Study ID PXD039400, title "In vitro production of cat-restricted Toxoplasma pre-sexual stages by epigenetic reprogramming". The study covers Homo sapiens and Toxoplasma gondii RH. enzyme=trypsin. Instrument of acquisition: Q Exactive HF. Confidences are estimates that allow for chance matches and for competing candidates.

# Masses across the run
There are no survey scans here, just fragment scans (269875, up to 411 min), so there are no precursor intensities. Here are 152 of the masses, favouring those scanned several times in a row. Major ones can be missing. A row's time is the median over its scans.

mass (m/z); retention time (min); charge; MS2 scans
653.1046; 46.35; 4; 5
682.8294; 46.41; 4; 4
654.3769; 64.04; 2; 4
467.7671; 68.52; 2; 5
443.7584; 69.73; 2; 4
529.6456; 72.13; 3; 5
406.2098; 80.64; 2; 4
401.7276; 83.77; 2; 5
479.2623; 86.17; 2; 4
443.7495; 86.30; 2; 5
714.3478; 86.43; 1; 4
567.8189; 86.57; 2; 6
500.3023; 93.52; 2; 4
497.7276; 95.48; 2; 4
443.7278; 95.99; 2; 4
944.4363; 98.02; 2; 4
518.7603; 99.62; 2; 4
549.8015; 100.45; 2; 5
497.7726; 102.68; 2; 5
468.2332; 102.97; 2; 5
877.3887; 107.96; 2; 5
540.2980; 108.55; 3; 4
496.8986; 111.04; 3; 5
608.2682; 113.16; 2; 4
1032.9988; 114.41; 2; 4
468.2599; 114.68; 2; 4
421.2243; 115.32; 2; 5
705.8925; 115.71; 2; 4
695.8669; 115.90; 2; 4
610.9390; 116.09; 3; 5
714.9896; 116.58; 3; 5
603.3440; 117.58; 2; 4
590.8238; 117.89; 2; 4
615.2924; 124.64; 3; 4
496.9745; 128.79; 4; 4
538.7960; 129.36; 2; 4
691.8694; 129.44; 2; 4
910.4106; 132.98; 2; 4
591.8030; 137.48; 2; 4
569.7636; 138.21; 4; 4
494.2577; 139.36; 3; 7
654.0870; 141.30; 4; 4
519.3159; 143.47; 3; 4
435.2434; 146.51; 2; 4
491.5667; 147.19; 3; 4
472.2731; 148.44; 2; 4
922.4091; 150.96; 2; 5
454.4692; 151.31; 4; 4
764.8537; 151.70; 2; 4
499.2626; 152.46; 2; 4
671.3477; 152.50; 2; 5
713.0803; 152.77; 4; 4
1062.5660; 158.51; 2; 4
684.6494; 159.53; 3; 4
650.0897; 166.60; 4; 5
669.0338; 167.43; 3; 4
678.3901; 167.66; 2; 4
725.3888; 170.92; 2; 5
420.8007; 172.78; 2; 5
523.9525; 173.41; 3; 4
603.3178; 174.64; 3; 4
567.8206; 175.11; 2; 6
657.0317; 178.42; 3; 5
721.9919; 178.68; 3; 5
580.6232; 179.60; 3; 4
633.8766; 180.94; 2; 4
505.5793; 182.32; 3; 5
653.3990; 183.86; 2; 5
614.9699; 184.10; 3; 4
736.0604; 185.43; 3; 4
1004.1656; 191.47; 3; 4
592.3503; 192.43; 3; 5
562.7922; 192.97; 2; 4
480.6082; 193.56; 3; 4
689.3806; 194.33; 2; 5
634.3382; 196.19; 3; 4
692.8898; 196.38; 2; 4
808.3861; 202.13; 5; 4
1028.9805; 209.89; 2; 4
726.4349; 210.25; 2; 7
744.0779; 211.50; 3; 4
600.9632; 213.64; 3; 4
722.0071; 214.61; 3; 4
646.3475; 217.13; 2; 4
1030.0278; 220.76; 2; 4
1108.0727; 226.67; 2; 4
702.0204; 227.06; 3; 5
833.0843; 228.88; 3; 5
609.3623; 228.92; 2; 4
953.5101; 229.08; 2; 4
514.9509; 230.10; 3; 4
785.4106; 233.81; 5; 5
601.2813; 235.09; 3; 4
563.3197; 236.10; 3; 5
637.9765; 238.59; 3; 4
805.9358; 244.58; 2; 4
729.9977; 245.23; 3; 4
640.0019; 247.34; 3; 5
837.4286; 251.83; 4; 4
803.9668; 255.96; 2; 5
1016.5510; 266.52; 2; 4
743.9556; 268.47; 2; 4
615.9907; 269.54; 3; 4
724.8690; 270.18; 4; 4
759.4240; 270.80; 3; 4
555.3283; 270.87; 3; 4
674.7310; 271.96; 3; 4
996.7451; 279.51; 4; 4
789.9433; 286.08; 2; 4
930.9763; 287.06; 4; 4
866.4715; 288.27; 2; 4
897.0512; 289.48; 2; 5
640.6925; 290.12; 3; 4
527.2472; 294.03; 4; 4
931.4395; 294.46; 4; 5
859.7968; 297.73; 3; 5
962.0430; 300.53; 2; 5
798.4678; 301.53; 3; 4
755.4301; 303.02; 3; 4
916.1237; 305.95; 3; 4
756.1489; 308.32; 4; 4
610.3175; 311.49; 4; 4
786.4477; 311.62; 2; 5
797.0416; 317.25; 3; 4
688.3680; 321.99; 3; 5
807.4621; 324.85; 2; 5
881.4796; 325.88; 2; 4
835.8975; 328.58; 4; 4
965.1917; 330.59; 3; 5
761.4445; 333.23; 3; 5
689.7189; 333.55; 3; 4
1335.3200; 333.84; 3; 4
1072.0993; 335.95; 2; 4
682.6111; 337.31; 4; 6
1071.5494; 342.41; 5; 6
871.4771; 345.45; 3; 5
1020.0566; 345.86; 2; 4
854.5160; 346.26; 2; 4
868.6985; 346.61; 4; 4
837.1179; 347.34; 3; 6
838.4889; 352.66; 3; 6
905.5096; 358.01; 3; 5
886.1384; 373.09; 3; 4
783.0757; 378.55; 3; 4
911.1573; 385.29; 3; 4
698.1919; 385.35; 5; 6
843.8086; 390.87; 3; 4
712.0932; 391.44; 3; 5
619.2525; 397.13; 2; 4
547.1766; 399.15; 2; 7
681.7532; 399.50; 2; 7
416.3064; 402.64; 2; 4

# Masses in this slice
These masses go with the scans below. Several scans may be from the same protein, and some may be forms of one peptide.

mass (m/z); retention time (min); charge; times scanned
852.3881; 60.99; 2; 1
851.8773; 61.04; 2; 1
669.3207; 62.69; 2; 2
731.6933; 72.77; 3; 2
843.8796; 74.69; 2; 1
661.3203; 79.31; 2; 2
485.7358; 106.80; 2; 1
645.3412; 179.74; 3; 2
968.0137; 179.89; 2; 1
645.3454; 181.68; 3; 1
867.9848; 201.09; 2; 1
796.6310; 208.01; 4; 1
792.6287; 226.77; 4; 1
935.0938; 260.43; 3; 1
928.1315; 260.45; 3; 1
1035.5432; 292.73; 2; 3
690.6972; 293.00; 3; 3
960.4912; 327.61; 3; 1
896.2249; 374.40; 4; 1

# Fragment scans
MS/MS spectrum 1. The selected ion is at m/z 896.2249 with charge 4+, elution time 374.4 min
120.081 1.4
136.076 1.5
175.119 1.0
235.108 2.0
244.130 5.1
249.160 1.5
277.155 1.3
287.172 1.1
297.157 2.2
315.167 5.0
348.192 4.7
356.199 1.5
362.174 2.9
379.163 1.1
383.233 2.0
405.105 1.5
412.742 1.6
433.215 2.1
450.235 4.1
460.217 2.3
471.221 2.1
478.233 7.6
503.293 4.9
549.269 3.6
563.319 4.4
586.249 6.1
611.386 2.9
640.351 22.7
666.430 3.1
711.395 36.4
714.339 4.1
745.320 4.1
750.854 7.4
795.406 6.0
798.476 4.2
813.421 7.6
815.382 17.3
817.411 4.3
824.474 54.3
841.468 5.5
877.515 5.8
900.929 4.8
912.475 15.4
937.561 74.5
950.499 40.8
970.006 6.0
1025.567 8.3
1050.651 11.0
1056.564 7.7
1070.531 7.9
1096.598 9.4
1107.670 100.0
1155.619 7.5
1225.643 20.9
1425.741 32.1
Best match: SGVAYIAAPSGSAADKVVIEAC[+57.0215]DELGIILAHTNLR
Confidence: 0.90
Fragment matches: 175.119 is y1; 503.293 is y4; 640.351 is y5; 711.395 is y6; 356.199 is y6²⁺; 824.474 is y7; 412.742 is y7²⁺; 937.561 is y8; 1050.651 is y9; 1107.670 is y10; 950.499 is y27³⁺; 244.130 is b3; 315.167 is b4; 478.233 is b5; 297.157 is b4-H2O; 460.217 is b5-H2O; 287.172 is a4; 450.235 is a5; 235.108 is AY internal; 249.160 is YI-CO internal; 277.155 is YI internal; 348.192 is AYI internal; 405.105 is C[+57.0215]DE internal; 471.221 is PSGSAA internal; 136.076 is immonium Y

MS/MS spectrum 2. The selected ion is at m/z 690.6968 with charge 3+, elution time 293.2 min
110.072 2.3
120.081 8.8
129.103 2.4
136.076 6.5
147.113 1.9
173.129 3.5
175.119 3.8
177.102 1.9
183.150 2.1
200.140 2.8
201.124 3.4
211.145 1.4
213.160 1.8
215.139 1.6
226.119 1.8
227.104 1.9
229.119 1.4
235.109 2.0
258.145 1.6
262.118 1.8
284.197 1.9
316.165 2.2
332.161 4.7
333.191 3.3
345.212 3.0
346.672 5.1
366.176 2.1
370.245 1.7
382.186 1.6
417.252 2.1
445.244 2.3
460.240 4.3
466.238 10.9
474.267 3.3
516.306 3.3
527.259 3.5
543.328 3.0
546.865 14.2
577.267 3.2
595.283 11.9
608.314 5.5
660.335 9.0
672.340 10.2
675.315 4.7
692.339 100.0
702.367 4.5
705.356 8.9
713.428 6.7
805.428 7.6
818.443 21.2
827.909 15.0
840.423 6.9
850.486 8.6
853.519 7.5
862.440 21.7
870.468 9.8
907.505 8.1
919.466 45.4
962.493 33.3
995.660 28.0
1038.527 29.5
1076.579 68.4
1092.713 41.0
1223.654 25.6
Best match: SPFIYPLYGLGGLPEGFSR
Confidence: 0.99
Fragment matches: 175.119 is y1; 466.238 is y4; 595.283 is y5; 692.339 is y6; 346.672 is y6²⁺; 805.428 is y7; 862.440 is y8; 919.466 is y9; 460.240 is y9²⁺; 332.161 is b3; 445.244 is b4; 608.314 is b5; 705.356 is b6; 818.443 is b7; 1038.527 is b9; 577.267 is y5-H2O; 675.315 is y6-NH3; 417.252 is a4; 183.150 is PL-CO internal; 211.145 is PL internal; 227.104 is PE internal; 235.109 is FS internal; 120.081 is immonium F; 136.076 is immonium Y

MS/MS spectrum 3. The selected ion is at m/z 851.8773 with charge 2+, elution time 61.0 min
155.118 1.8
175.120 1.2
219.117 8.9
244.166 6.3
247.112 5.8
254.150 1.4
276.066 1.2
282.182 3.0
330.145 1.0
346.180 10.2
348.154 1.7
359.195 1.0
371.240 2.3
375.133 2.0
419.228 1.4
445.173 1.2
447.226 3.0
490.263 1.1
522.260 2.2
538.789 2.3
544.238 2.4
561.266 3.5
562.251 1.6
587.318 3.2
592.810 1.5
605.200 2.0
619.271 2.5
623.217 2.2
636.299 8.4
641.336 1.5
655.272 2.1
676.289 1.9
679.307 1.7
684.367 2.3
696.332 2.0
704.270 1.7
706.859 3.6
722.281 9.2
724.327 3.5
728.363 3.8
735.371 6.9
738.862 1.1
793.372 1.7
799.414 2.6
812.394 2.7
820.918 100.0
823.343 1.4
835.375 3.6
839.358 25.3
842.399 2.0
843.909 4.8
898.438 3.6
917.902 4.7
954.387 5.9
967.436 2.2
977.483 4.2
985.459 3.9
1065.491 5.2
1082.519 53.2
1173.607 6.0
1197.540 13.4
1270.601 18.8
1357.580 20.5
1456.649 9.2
Best match: M[+15.9949]VVC[+57.0215]DPSYVNYDPK
Confidence: 0.99
Fragment matches: 244.166 is y2; 359.195 is y3; 522.260 is y4; 636.299 is y5; 735.371 is y6; 898.438 is y7; 985.459 is y8; 1082.519 is y9; 1197.540 is y10; 1357.580 is y11; 1456.649 is y12; 247.112 is b2; 346.180 is b3; 619.271 is y5-NH3; 1065.491 is y9-NH3; 282.182 is b3-CH4SO; 219.117 is a2; 330.145 is PSY-H2O internal; 348.154 is PSY internal; 375.133 is VC[+57.0215]D internal; 447.226 is PSYV internal; 561.266 is PSYVN internal

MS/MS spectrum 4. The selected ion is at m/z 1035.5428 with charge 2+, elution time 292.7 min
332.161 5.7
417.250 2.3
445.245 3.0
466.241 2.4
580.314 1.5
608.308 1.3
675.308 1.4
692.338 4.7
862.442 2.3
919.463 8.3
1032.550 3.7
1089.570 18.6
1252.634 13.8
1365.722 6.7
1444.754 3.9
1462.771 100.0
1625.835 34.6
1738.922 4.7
Same neutral mass as scan 2, at another charge and at about the same time. The peaks in common include that scan's b3, b4, b5, y4, y6, y8 and y9.
Best match: SPFIYPLYGLGGLPEGFSR
Confidence: 0.99
Fragment matches: 466.241 is y4; 692.338 is y6; 862.442 is y8; 919.463 is y9; 1032.550 is y10; 1089.570 is y11; 1252.634 is y12; 1365.722 is y13; 1462.771 is y14; 1625.835 is y15; 1738.922 is y16; 332.161 is b3; 445.245 is b4; 608.308 is b5; 675.308 is y6-NH3; 1444.754 is y14-H2O; 417.250 is a4; 580.314 is a5

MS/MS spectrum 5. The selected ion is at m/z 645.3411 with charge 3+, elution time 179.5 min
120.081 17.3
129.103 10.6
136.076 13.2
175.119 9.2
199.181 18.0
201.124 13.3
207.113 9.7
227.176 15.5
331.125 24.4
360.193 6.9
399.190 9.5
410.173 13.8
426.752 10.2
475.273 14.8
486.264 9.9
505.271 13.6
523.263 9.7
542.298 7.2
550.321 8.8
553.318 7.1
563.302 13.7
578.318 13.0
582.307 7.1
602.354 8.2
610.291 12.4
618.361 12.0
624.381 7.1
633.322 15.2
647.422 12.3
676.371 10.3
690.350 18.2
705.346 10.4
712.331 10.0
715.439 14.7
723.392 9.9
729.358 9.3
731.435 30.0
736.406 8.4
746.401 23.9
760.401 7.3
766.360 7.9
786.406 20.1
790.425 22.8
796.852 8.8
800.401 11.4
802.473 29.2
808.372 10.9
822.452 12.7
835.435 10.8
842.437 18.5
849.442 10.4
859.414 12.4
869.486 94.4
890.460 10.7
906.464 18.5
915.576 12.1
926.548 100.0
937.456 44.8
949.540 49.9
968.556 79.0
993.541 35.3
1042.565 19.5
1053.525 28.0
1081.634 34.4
Best match: TNDIYVM[+15.9949]LVSSAHGVALK
Confidence: 0.90
Fragment matches: 624.381 is y6; 869.486 is y9; 968.556 is y10; 1081.634 is y11; 331.125 is b3; 129.103 is y1-H2O; 360.193 is VM[+15.9949]L internal; 410.173 is YVM[+15.9949] internal; 523.263 is IYVM[+15.9949] internal; 136.076 is immonium Y

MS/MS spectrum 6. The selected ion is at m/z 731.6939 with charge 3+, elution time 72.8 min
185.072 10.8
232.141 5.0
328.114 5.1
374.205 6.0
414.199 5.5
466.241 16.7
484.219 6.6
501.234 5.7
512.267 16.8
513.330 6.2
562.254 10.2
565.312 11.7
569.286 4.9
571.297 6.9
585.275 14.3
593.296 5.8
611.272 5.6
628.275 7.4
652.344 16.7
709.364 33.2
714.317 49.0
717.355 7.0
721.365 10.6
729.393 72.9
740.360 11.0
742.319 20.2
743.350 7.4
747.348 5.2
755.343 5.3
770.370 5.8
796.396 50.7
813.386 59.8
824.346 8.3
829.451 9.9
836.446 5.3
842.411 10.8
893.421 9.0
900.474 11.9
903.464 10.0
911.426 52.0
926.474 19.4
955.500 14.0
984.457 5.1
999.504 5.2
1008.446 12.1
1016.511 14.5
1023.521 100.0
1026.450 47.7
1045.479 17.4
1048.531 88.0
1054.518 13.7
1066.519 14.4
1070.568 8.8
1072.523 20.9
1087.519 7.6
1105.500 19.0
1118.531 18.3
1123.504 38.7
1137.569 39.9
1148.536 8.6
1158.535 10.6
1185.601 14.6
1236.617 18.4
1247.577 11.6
Best match: none found

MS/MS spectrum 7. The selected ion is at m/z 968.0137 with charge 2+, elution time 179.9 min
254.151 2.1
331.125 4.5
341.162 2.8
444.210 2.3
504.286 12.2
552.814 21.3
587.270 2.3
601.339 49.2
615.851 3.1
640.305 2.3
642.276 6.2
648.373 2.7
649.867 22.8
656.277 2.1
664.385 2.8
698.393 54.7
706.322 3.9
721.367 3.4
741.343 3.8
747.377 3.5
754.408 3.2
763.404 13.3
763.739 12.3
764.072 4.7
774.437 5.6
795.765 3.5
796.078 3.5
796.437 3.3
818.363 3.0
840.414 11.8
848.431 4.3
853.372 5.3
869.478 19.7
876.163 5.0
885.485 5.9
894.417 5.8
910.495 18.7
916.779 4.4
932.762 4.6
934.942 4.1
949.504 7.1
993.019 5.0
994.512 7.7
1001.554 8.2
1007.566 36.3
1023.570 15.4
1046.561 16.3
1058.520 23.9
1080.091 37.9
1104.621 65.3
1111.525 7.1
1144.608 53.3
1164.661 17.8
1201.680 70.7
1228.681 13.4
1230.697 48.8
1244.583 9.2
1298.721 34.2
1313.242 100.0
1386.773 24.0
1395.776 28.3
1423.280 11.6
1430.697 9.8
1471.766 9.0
Best match: TNDIYVM[+15.9949]LVSSAHGVALK via the M+1 peak
Confidence: 0.25
Also possible: QGSKPASGVPSSRAGAGHRK (0.25)
The fragments do not clearly separate these candidates.
Fragment matches under the best match: 869.478 is y9; 1228.681 is y12; 664.385 is y13²⁺; 331.125 is b3; 444.210 is b4; 853.372 is b7

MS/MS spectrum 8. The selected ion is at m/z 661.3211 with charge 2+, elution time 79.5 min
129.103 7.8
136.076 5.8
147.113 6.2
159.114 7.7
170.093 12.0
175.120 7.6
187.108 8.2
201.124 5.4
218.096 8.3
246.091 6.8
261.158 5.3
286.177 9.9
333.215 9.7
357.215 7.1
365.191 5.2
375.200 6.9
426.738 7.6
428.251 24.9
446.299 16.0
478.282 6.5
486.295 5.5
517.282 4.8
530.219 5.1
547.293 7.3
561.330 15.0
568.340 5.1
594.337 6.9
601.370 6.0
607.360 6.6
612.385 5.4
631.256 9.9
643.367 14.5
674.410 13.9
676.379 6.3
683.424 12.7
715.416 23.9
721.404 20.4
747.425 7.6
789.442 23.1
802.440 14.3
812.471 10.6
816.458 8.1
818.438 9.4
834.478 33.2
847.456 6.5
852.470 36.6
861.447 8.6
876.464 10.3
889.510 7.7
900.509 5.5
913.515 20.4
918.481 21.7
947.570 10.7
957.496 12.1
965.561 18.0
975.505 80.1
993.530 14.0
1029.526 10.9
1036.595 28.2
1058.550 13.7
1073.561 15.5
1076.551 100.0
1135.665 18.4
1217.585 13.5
Best match: NMTGEDLDLSVK
Confidence: 0.99
Fragment matches: 147.113 is y1; 333.215 is y3; 446.299 is y4; 561.330 is y5; 674.410 is y6; 789.442 is y7; 918.481 is y8; 975.505 is y9; 1076.551 is y10; 246.091 is b2; 129.103 is y1-H2O; 957.496 is y9-H2O; 1058.550 is y10-H2O; 218.096 is a2

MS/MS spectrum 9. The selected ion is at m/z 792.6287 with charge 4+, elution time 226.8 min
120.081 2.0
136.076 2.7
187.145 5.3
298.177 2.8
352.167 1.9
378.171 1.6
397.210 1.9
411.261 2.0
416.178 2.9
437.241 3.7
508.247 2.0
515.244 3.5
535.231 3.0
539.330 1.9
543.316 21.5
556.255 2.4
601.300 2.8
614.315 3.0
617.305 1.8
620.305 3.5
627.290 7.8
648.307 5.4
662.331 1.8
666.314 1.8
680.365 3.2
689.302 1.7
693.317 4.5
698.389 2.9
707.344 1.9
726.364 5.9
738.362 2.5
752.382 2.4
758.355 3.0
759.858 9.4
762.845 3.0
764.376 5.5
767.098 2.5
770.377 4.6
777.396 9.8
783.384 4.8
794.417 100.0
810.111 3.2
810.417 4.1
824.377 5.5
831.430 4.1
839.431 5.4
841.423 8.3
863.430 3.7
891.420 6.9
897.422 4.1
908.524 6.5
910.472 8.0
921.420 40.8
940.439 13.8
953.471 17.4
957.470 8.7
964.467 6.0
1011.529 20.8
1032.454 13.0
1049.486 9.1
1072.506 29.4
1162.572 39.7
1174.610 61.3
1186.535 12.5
Best match: TIDFVGHAVALYTSDDYLHQPMGQTMEK
Confidence: 0.90
Fragment matches: 508.247 is y4; 693.317 is y6; 824.377 is y7; 921.420 is y8; 1049.486 is y9; 1186.535 is y10; 770.377 is b7; 841.423 is b8; 1011.529 is b10; 1032.454 is y9-NH3; 752.382 is b7-H2O; 187.145 is a2; 120.081 is immonium F; 136.076 is immonium Y

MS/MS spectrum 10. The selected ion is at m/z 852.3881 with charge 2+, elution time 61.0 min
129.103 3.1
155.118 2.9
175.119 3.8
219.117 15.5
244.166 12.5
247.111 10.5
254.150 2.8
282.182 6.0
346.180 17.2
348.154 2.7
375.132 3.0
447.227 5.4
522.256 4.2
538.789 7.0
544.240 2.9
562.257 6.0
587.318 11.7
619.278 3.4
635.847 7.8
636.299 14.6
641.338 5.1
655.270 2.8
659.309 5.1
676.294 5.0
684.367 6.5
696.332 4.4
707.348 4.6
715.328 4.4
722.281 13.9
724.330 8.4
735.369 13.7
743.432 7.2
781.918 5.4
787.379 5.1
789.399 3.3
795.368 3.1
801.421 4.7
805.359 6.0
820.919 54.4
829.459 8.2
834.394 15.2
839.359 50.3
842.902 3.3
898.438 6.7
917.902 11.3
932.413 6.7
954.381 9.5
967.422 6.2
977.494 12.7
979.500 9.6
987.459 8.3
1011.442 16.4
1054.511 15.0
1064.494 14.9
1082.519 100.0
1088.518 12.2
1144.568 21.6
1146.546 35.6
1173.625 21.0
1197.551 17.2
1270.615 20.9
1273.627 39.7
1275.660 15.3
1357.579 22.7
Best match: M[+15.9949]VVC[+57.0215]DPSYVNYDPK via the M+1 peak
Confidence: 0.90
Fragment matches: 244.166 is y2; 522.256 is y4; 636.299 is y5; 735.369 is y6; 898.438 is y7; 1082.519 is y9; 1197.551 is y10; 1357.579 is y11; 247.111 is b2; 346.180 is b3; 129.103 is y1-H2O; 619.278 is y5-NH3; 282.182 is b3-CH4SO; 219.117 is a2; 348.154 is PSY internal; 375.132 is VC[+57.0215]D internal; 447.227 is PSYV internal; 724.330 is PSYVNY internal

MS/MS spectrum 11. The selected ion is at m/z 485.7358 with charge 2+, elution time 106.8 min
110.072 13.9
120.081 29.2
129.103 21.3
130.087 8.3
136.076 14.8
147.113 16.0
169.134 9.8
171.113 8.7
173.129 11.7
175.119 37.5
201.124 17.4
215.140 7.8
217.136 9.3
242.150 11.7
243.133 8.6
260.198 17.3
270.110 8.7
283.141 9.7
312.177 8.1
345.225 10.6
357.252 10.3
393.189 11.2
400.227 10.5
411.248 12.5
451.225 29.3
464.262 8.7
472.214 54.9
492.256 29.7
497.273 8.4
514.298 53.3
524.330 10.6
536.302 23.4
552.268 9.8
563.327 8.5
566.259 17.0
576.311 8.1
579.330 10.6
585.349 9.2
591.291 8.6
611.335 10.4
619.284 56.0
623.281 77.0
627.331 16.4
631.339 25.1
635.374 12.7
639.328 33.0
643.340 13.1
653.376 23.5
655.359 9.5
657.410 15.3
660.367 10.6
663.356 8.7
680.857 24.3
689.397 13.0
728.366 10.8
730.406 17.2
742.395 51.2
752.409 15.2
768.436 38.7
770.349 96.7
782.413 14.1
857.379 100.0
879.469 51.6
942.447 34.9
Best match: LSFGDFER
Confidence: 0.99
Fragment matches: 175.119 is y1; 566.259 is y4; 623.281 is y5; 770.349 is y6; 857.379 is y7; 201.124 is b2; 173.129 is a2; 120.081 is immonium F

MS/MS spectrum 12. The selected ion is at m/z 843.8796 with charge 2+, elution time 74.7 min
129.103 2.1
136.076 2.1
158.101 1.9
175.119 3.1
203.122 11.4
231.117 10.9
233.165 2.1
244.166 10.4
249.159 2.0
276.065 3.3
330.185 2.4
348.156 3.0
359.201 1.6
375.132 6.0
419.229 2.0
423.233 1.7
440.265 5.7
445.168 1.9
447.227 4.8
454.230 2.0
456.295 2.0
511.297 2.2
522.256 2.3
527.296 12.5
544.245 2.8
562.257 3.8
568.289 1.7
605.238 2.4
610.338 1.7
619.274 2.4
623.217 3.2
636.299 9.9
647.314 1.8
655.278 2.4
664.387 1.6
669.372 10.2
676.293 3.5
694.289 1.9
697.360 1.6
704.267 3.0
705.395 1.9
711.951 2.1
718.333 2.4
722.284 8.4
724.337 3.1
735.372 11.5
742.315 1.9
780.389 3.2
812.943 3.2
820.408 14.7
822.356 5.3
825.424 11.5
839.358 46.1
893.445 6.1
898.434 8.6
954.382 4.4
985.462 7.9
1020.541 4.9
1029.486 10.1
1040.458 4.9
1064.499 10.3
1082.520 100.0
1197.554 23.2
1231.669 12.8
Relative to scan 3, the neutral mass is about 16.00 Da lighter. The peaks in common include scan 3's y2, y4, y5, y6, y7, y8, y9 and y10. Moved by the same mass: scan 3's b2 to 231.117, b3 to 330.185.
Best match: MVVC[+57.0215]DPSYVNYDPK
Confidence: 0.99
Fragment matches: 244.166 is y2; 522.256 is y4; 636.299 is y5; 735.372 is y6; 898.434 is y7; 985.462 is y8; 1082.520 is y9; 1197.554 is y10; 231.117 is b2; 330.185 is b3; 605.238 is b5; 129.103 is y1-H2O; 619.274 is y5-NH3; 718.333 is y6-NH3; 1064.499 is y9-H2O; 203.122 is a2; 276.065 is C[+57.0215]D internal; 348.156 is PSY internal; 375.132 is VC[+57.0215]D internal; 447.227 is PSYV internal; 724.337 is PSYVNY internal; 136.076 is immonium Y

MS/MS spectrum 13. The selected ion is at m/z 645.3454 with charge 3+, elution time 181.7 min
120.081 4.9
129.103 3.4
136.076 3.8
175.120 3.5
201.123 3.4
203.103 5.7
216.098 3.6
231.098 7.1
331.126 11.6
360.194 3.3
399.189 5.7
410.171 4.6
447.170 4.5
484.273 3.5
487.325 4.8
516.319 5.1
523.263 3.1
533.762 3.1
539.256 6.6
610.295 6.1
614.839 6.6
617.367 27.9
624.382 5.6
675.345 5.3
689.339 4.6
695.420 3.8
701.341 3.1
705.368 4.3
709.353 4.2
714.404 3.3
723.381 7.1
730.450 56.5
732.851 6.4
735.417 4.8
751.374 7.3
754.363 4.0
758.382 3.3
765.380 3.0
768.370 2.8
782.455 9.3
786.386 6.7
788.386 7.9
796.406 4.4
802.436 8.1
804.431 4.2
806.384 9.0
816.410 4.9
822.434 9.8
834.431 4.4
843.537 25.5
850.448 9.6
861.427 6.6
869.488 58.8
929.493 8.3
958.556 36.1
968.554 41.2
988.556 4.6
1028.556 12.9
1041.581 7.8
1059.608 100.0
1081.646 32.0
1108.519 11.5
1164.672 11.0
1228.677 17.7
The same precursor as scan 5, but 2 min later. Shared peaks include that scan's b3, y6, y9, y10 and y11.
Best match: TNDIYVM[+15.9949]LVSSAHGVALK
Confidence: 0.90
Fragment matches: 487.325 is y5; 624.382 is y6; 695.420 is y7; 782.455 is y8; 869.488 is y9; 968.554 is y10; 1081.646 is y11; 1228.677 is y12; 614.839 is y12²⁺; 216.098 is b2; 331.126 is b3; 129.103 is y1-H2O; 1164.672 is y12-CH4SO; 360.194 is VM[+15.9949]L internal; 523.263 is IYVM[+15.9949] internal; 136.076 is immonium Y
Probably mixed in: TETDILTVLER (2+), giving 175.120 is y1; 231.098 is b2; 447.170 is b4; 516.319 is y4; 617.367 is y5; 730.450 is y6; 843.537 is y7; 958.556 is y8; 1059.608 is y9

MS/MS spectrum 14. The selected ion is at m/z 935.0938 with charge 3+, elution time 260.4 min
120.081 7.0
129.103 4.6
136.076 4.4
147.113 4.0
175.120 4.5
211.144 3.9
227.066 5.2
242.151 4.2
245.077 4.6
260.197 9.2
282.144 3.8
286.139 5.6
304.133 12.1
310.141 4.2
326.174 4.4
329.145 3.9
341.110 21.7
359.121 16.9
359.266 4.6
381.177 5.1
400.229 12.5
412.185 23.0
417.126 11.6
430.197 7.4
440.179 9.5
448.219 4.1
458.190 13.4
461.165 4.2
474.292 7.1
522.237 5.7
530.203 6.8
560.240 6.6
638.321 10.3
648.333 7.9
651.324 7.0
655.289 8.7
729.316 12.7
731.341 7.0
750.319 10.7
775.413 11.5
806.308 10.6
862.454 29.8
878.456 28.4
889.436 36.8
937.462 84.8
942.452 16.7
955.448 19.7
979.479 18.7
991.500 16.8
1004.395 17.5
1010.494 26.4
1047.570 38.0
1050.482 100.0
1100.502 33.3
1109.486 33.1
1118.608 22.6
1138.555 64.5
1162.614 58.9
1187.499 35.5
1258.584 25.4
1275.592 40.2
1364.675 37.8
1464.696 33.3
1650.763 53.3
Best match: EDNVFVSESFDATSHFESATEDVLK
Confidence: 0.99
Fragment matches: 147.113 is y1; 260.197 is y2; 359.266 is y3; 474.292 is y4; 775.413 is y7; 862.454 is y8; 991.500 is y9; 1138.555 is y10; 638.321 is y11²⁺; 942.452 is y17²⁺; 1050.482 is y19²⁺; 245.077 is b2; 359.121 is b3; 458.190 is b4; 129.103 is y1-H2O; 1258.584 is y11-NH3; 227.066 is b2-H2O; 341.110 is b3-H2O; 440.179 is b4-H2O; 430.197 is a4; 329.145 is DNV internal; 120.081 is immonium F

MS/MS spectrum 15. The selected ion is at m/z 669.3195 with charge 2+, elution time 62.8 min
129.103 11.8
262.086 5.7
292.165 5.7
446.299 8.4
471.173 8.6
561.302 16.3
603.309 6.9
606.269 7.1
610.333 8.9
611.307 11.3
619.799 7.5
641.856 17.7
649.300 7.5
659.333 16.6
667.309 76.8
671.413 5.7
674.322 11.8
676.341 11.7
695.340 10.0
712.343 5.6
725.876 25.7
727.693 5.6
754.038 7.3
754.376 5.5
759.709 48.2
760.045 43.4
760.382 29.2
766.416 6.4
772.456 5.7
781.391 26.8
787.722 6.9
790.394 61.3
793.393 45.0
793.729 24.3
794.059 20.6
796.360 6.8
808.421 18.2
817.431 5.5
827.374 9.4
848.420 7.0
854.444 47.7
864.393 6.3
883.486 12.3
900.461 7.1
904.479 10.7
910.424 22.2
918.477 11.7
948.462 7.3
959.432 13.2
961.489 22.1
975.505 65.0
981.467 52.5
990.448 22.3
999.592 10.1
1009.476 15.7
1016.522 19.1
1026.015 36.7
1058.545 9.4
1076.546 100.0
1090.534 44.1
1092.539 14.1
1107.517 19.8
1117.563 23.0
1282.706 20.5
Relative to scan 8, this peptide measures about 16.00 Da heavier. Recurring here: that scan's y4, y8, y9 and y10. Shifted by that mass: scan 8's b2 to 262.086.
Best match: NM[+15.9949]TGEDLDLSVK
Confidence: 0.90
Fragment matches: 446.299 is y4; 918.477 is y8; 975.505 is y9; 1076.546 is y10; 262.086 is b2; 129.103 is y1-H2O; 900.461 is y8-H2O; 1058.545 is y10-H2O

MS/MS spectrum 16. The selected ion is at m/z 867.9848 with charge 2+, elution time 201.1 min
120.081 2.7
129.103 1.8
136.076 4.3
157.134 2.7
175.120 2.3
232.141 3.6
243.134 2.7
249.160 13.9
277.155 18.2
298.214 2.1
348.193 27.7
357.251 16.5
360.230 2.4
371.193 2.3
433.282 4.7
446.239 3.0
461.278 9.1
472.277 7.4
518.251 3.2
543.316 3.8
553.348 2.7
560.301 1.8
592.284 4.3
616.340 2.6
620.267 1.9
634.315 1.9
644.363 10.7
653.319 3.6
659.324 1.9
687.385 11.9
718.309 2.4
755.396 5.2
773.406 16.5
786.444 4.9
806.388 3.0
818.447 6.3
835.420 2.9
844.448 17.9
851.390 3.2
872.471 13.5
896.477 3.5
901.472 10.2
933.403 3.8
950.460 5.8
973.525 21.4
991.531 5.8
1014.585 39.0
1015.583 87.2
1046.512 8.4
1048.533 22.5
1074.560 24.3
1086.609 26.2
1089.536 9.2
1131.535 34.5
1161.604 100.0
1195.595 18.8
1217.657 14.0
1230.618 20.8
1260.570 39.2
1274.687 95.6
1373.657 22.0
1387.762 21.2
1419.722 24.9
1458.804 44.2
Best match: YIAIISTTVETADPLK
Confidence: 0.99
Fragment matches: 357.251 is y3; 472.277 is y4; 543.316 is y5; 644.363 is y6; 773.406 is y7; 872.471 is y8; 973.525 is y9; 1074.560 is y10; 1161.604 is y11; 1274.687 is y12; 1387.762 is y13; 1458.804 is y14; 786.444 is y15²⁺; 277.155 is b2; 348.193 is b3; 461.278 is b4; 129.103 is y1-H2O; 755.396 is y7-H2O; 249.160 is a2; 433.282 is a4; 298.214 is IAI internal; 136.076 is immonium Y
Probably mixed in: VIFLEDDDVAAVVDGR (2+), giving 175.120 is y1; 232.141 is y2; 360.230 is b3; 446.239 is y4; 616.340 is y6; 901.472 is y9; 1046.512 is b9; 1131.535 is y11; 1260.570 is y12; 1373.657 is y13

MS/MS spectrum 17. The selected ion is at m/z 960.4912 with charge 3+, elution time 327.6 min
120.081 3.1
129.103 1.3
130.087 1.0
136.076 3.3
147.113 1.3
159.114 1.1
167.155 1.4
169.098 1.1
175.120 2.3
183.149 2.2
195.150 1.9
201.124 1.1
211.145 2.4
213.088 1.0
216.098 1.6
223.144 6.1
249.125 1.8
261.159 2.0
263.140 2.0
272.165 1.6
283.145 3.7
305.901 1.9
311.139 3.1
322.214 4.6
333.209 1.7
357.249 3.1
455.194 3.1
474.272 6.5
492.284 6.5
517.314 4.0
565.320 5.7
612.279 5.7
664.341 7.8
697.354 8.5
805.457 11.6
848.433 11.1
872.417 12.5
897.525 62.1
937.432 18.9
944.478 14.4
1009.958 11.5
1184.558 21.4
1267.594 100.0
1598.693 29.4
Best match: no confident match

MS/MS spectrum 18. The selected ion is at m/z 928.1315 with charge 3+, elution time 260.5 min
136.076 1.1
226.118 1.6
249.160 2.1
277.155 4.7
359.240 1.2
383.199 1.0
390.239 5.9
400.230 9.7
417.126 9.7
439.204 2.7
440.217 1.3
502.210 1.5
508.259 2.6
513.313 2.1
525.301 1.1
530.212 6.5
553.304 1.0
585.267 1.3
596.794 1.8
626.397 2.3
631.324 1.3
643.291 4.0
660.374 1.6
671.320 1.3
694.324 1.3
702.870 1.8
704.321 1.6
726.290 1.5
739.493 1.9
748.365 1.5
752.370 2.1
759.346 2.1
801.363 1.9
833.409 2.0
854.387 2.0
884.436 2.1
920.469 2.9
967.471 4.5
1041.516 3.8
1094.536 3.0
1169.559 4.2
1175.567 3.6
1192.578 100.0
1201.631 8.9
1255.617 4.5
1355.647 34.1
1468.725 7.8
Best match: C[+39.9949]IC[+57.0215]ILGSPIPNTSNASSC[+57.0215]QIIIPQR
Confidence: 0.40
Fragment matches: 400.230 is y3; 513.313 is y4; 626.397 is y5; 1201.631 is y10; 417.126 is b3; 530.212 is b4; 643.291 is b5; 1094.536 is b10; 383.199 is y3-NH3; 884.436 is y16-H2O²⁺

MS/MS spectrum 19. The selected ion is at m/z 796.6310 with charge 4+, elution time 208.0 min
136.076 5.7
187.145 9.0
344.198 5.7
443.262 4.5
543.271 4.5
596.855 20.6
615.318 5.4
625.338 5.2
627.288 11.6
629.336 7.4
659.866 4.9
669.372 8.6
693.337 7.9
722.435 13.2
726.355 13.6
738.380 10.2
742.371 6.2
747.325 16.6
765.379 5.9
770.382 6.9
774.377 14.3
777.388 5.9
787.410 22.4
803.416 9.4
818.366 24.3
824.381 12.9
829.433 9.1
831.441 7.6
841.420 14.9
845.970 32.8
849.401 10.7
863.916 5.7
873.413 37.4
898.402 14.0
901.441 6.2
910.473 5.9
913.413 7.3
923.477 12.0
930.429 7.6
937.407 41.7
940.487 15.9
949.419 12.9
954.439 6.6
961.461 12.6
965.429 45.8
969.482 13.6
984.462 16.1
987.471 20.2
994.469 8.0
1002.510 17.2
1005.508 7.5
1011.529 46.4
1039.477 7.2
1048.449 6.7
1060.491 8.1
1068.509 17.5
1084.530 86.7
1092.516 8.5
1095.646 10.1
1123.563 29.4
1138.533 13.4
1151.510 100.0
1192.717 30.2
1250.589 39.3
Against scan 9, the neutral mass is about 16.01 Da heavier. Recurring here: that scan's b7, b8 and b10. Shifted by that mass: that scan's y8 to 937.407.
Best match: TIDFVGHAVALYTSDDYLHQPMGQTM[+15.9949]EK
Confidence: 0.60
Also possible: TIDFVGHAVALYTSDDYLHQPM[+15.9949]GQTMEK (0.25)
The peaks do not settle the modification site.
Fragment matches under the best match: 937.407 is y8; 770.382 is b7; 841.420 is b8; 940.487 is b9; 1011.529 is b10; 738.380 is b14²⁺; 873.413 is y8-CH4SO; 1048.449 is y9-NH3; 1138.533 is y10-CH4SO; 615.318 is b6-H2O; 187.145 is a2; 136.076 is immonium Y

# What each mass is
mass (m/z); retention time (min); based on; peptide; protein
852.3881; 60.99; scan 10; M[+15.9949]VVC[+57.0215]DPSYVNYDPK via the M+1 peak; Rab GDP dissociation inhibitor (B9PUM5)
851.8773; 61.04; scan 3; M[+15.9949]VVC[+57.0215]DPSYVNYDPK; Rab GDP dissociation inhibitor (B9PUM5)
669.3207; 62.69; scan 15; NM[+15.9949]TGEDLDLSVK; Rab GDP dissociation inhibitor (B9PUM5)
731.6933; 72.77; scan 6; unlabelled; -
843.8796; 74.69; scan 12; MVVC[+57.0215]DPSYVNYDPK; Rab GDP dissociation inhibitor (B9PUM5)
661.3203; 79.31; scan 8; NMTGEDLDLSVK; Rab GDP dissociation inhibitor (B9PUM5)
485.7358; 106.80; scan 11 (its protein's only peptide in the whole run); LSFGDFER; Calmodulin, putative (B9QPX4) (rests on one peptide)
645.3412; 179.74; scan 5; TNDIYVM[+15.9949]LVSSAHGVALK; Rab GDP dissociation inhibitor (B9PUM5)
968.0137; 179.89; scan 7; TNDIYVM[+15.9949]LVSSAHGVALK via the M+1 peak (only a guess); Rab GDP dissociation inhibitor (B9PUM5), if the peptide is right
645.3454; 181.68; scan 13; TNDIYVM[+15.9949]LVSSAHGVALK; Rab GDP dissociation inhibitor (B9PUM5)
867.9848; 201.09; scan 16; YIAIISTTVETADPLK; Rab GDP dissociation inhibitor (B9PUM5)
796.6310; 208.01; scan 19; TIDFVGHAVALYTSDDYLHQPMGQTM[+15.9949]EK (site uncertain); Rab GDP dissociation inhibitor (B9PUM5)
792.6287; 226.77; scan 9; TIDFVGHAVALYTSDDYLHQPMGQTMEK; Rab GDP dissociation inhibitor (B9PUM5)
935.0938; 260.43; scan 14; EDNVFVSESFDATSHFESATEDVLK; Rab GDP dissociation inhibitor (B9PUM5)
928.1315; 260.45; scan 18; C[+39.9949]IC[+57.0215]ILGSPIPNTSNASSC[+57.0215]QIIIPQR (only a guess); Rab GDP dissociation inhibitor (B9PUM5), if the peptide is right
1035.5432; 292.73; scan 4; SPFIYPLYGLGGLPEGFSR; Rab GDP dissociation inhibitor (B9PUM5)
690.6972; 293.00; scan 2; SPFIYPLYGLGGLPEGFSR; Rab GDP dissociation inhibitor (B9PUM5)
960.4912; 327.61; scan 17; unlabelled; -
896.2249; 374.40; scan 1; SGVAYIAAPSGSAADKVVIEAC[+57.0215]DELGIILAHTNLR; ATIC

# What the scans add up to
- Scans 2, 3, 4, 5, 8, 9, 10, 12, 13, 14, 15, 16 and 19: 7 peptides of Rab GDP dissociation inhibitor (BN1205_047060, B9PUM5, Toxoplasma gondii). These scans cover residues 189-216, 230-248, 289-302, 342-359, 362-377, 408-432 and 436-447 of its 456 residues. Scans 7 and 18 may belong here too.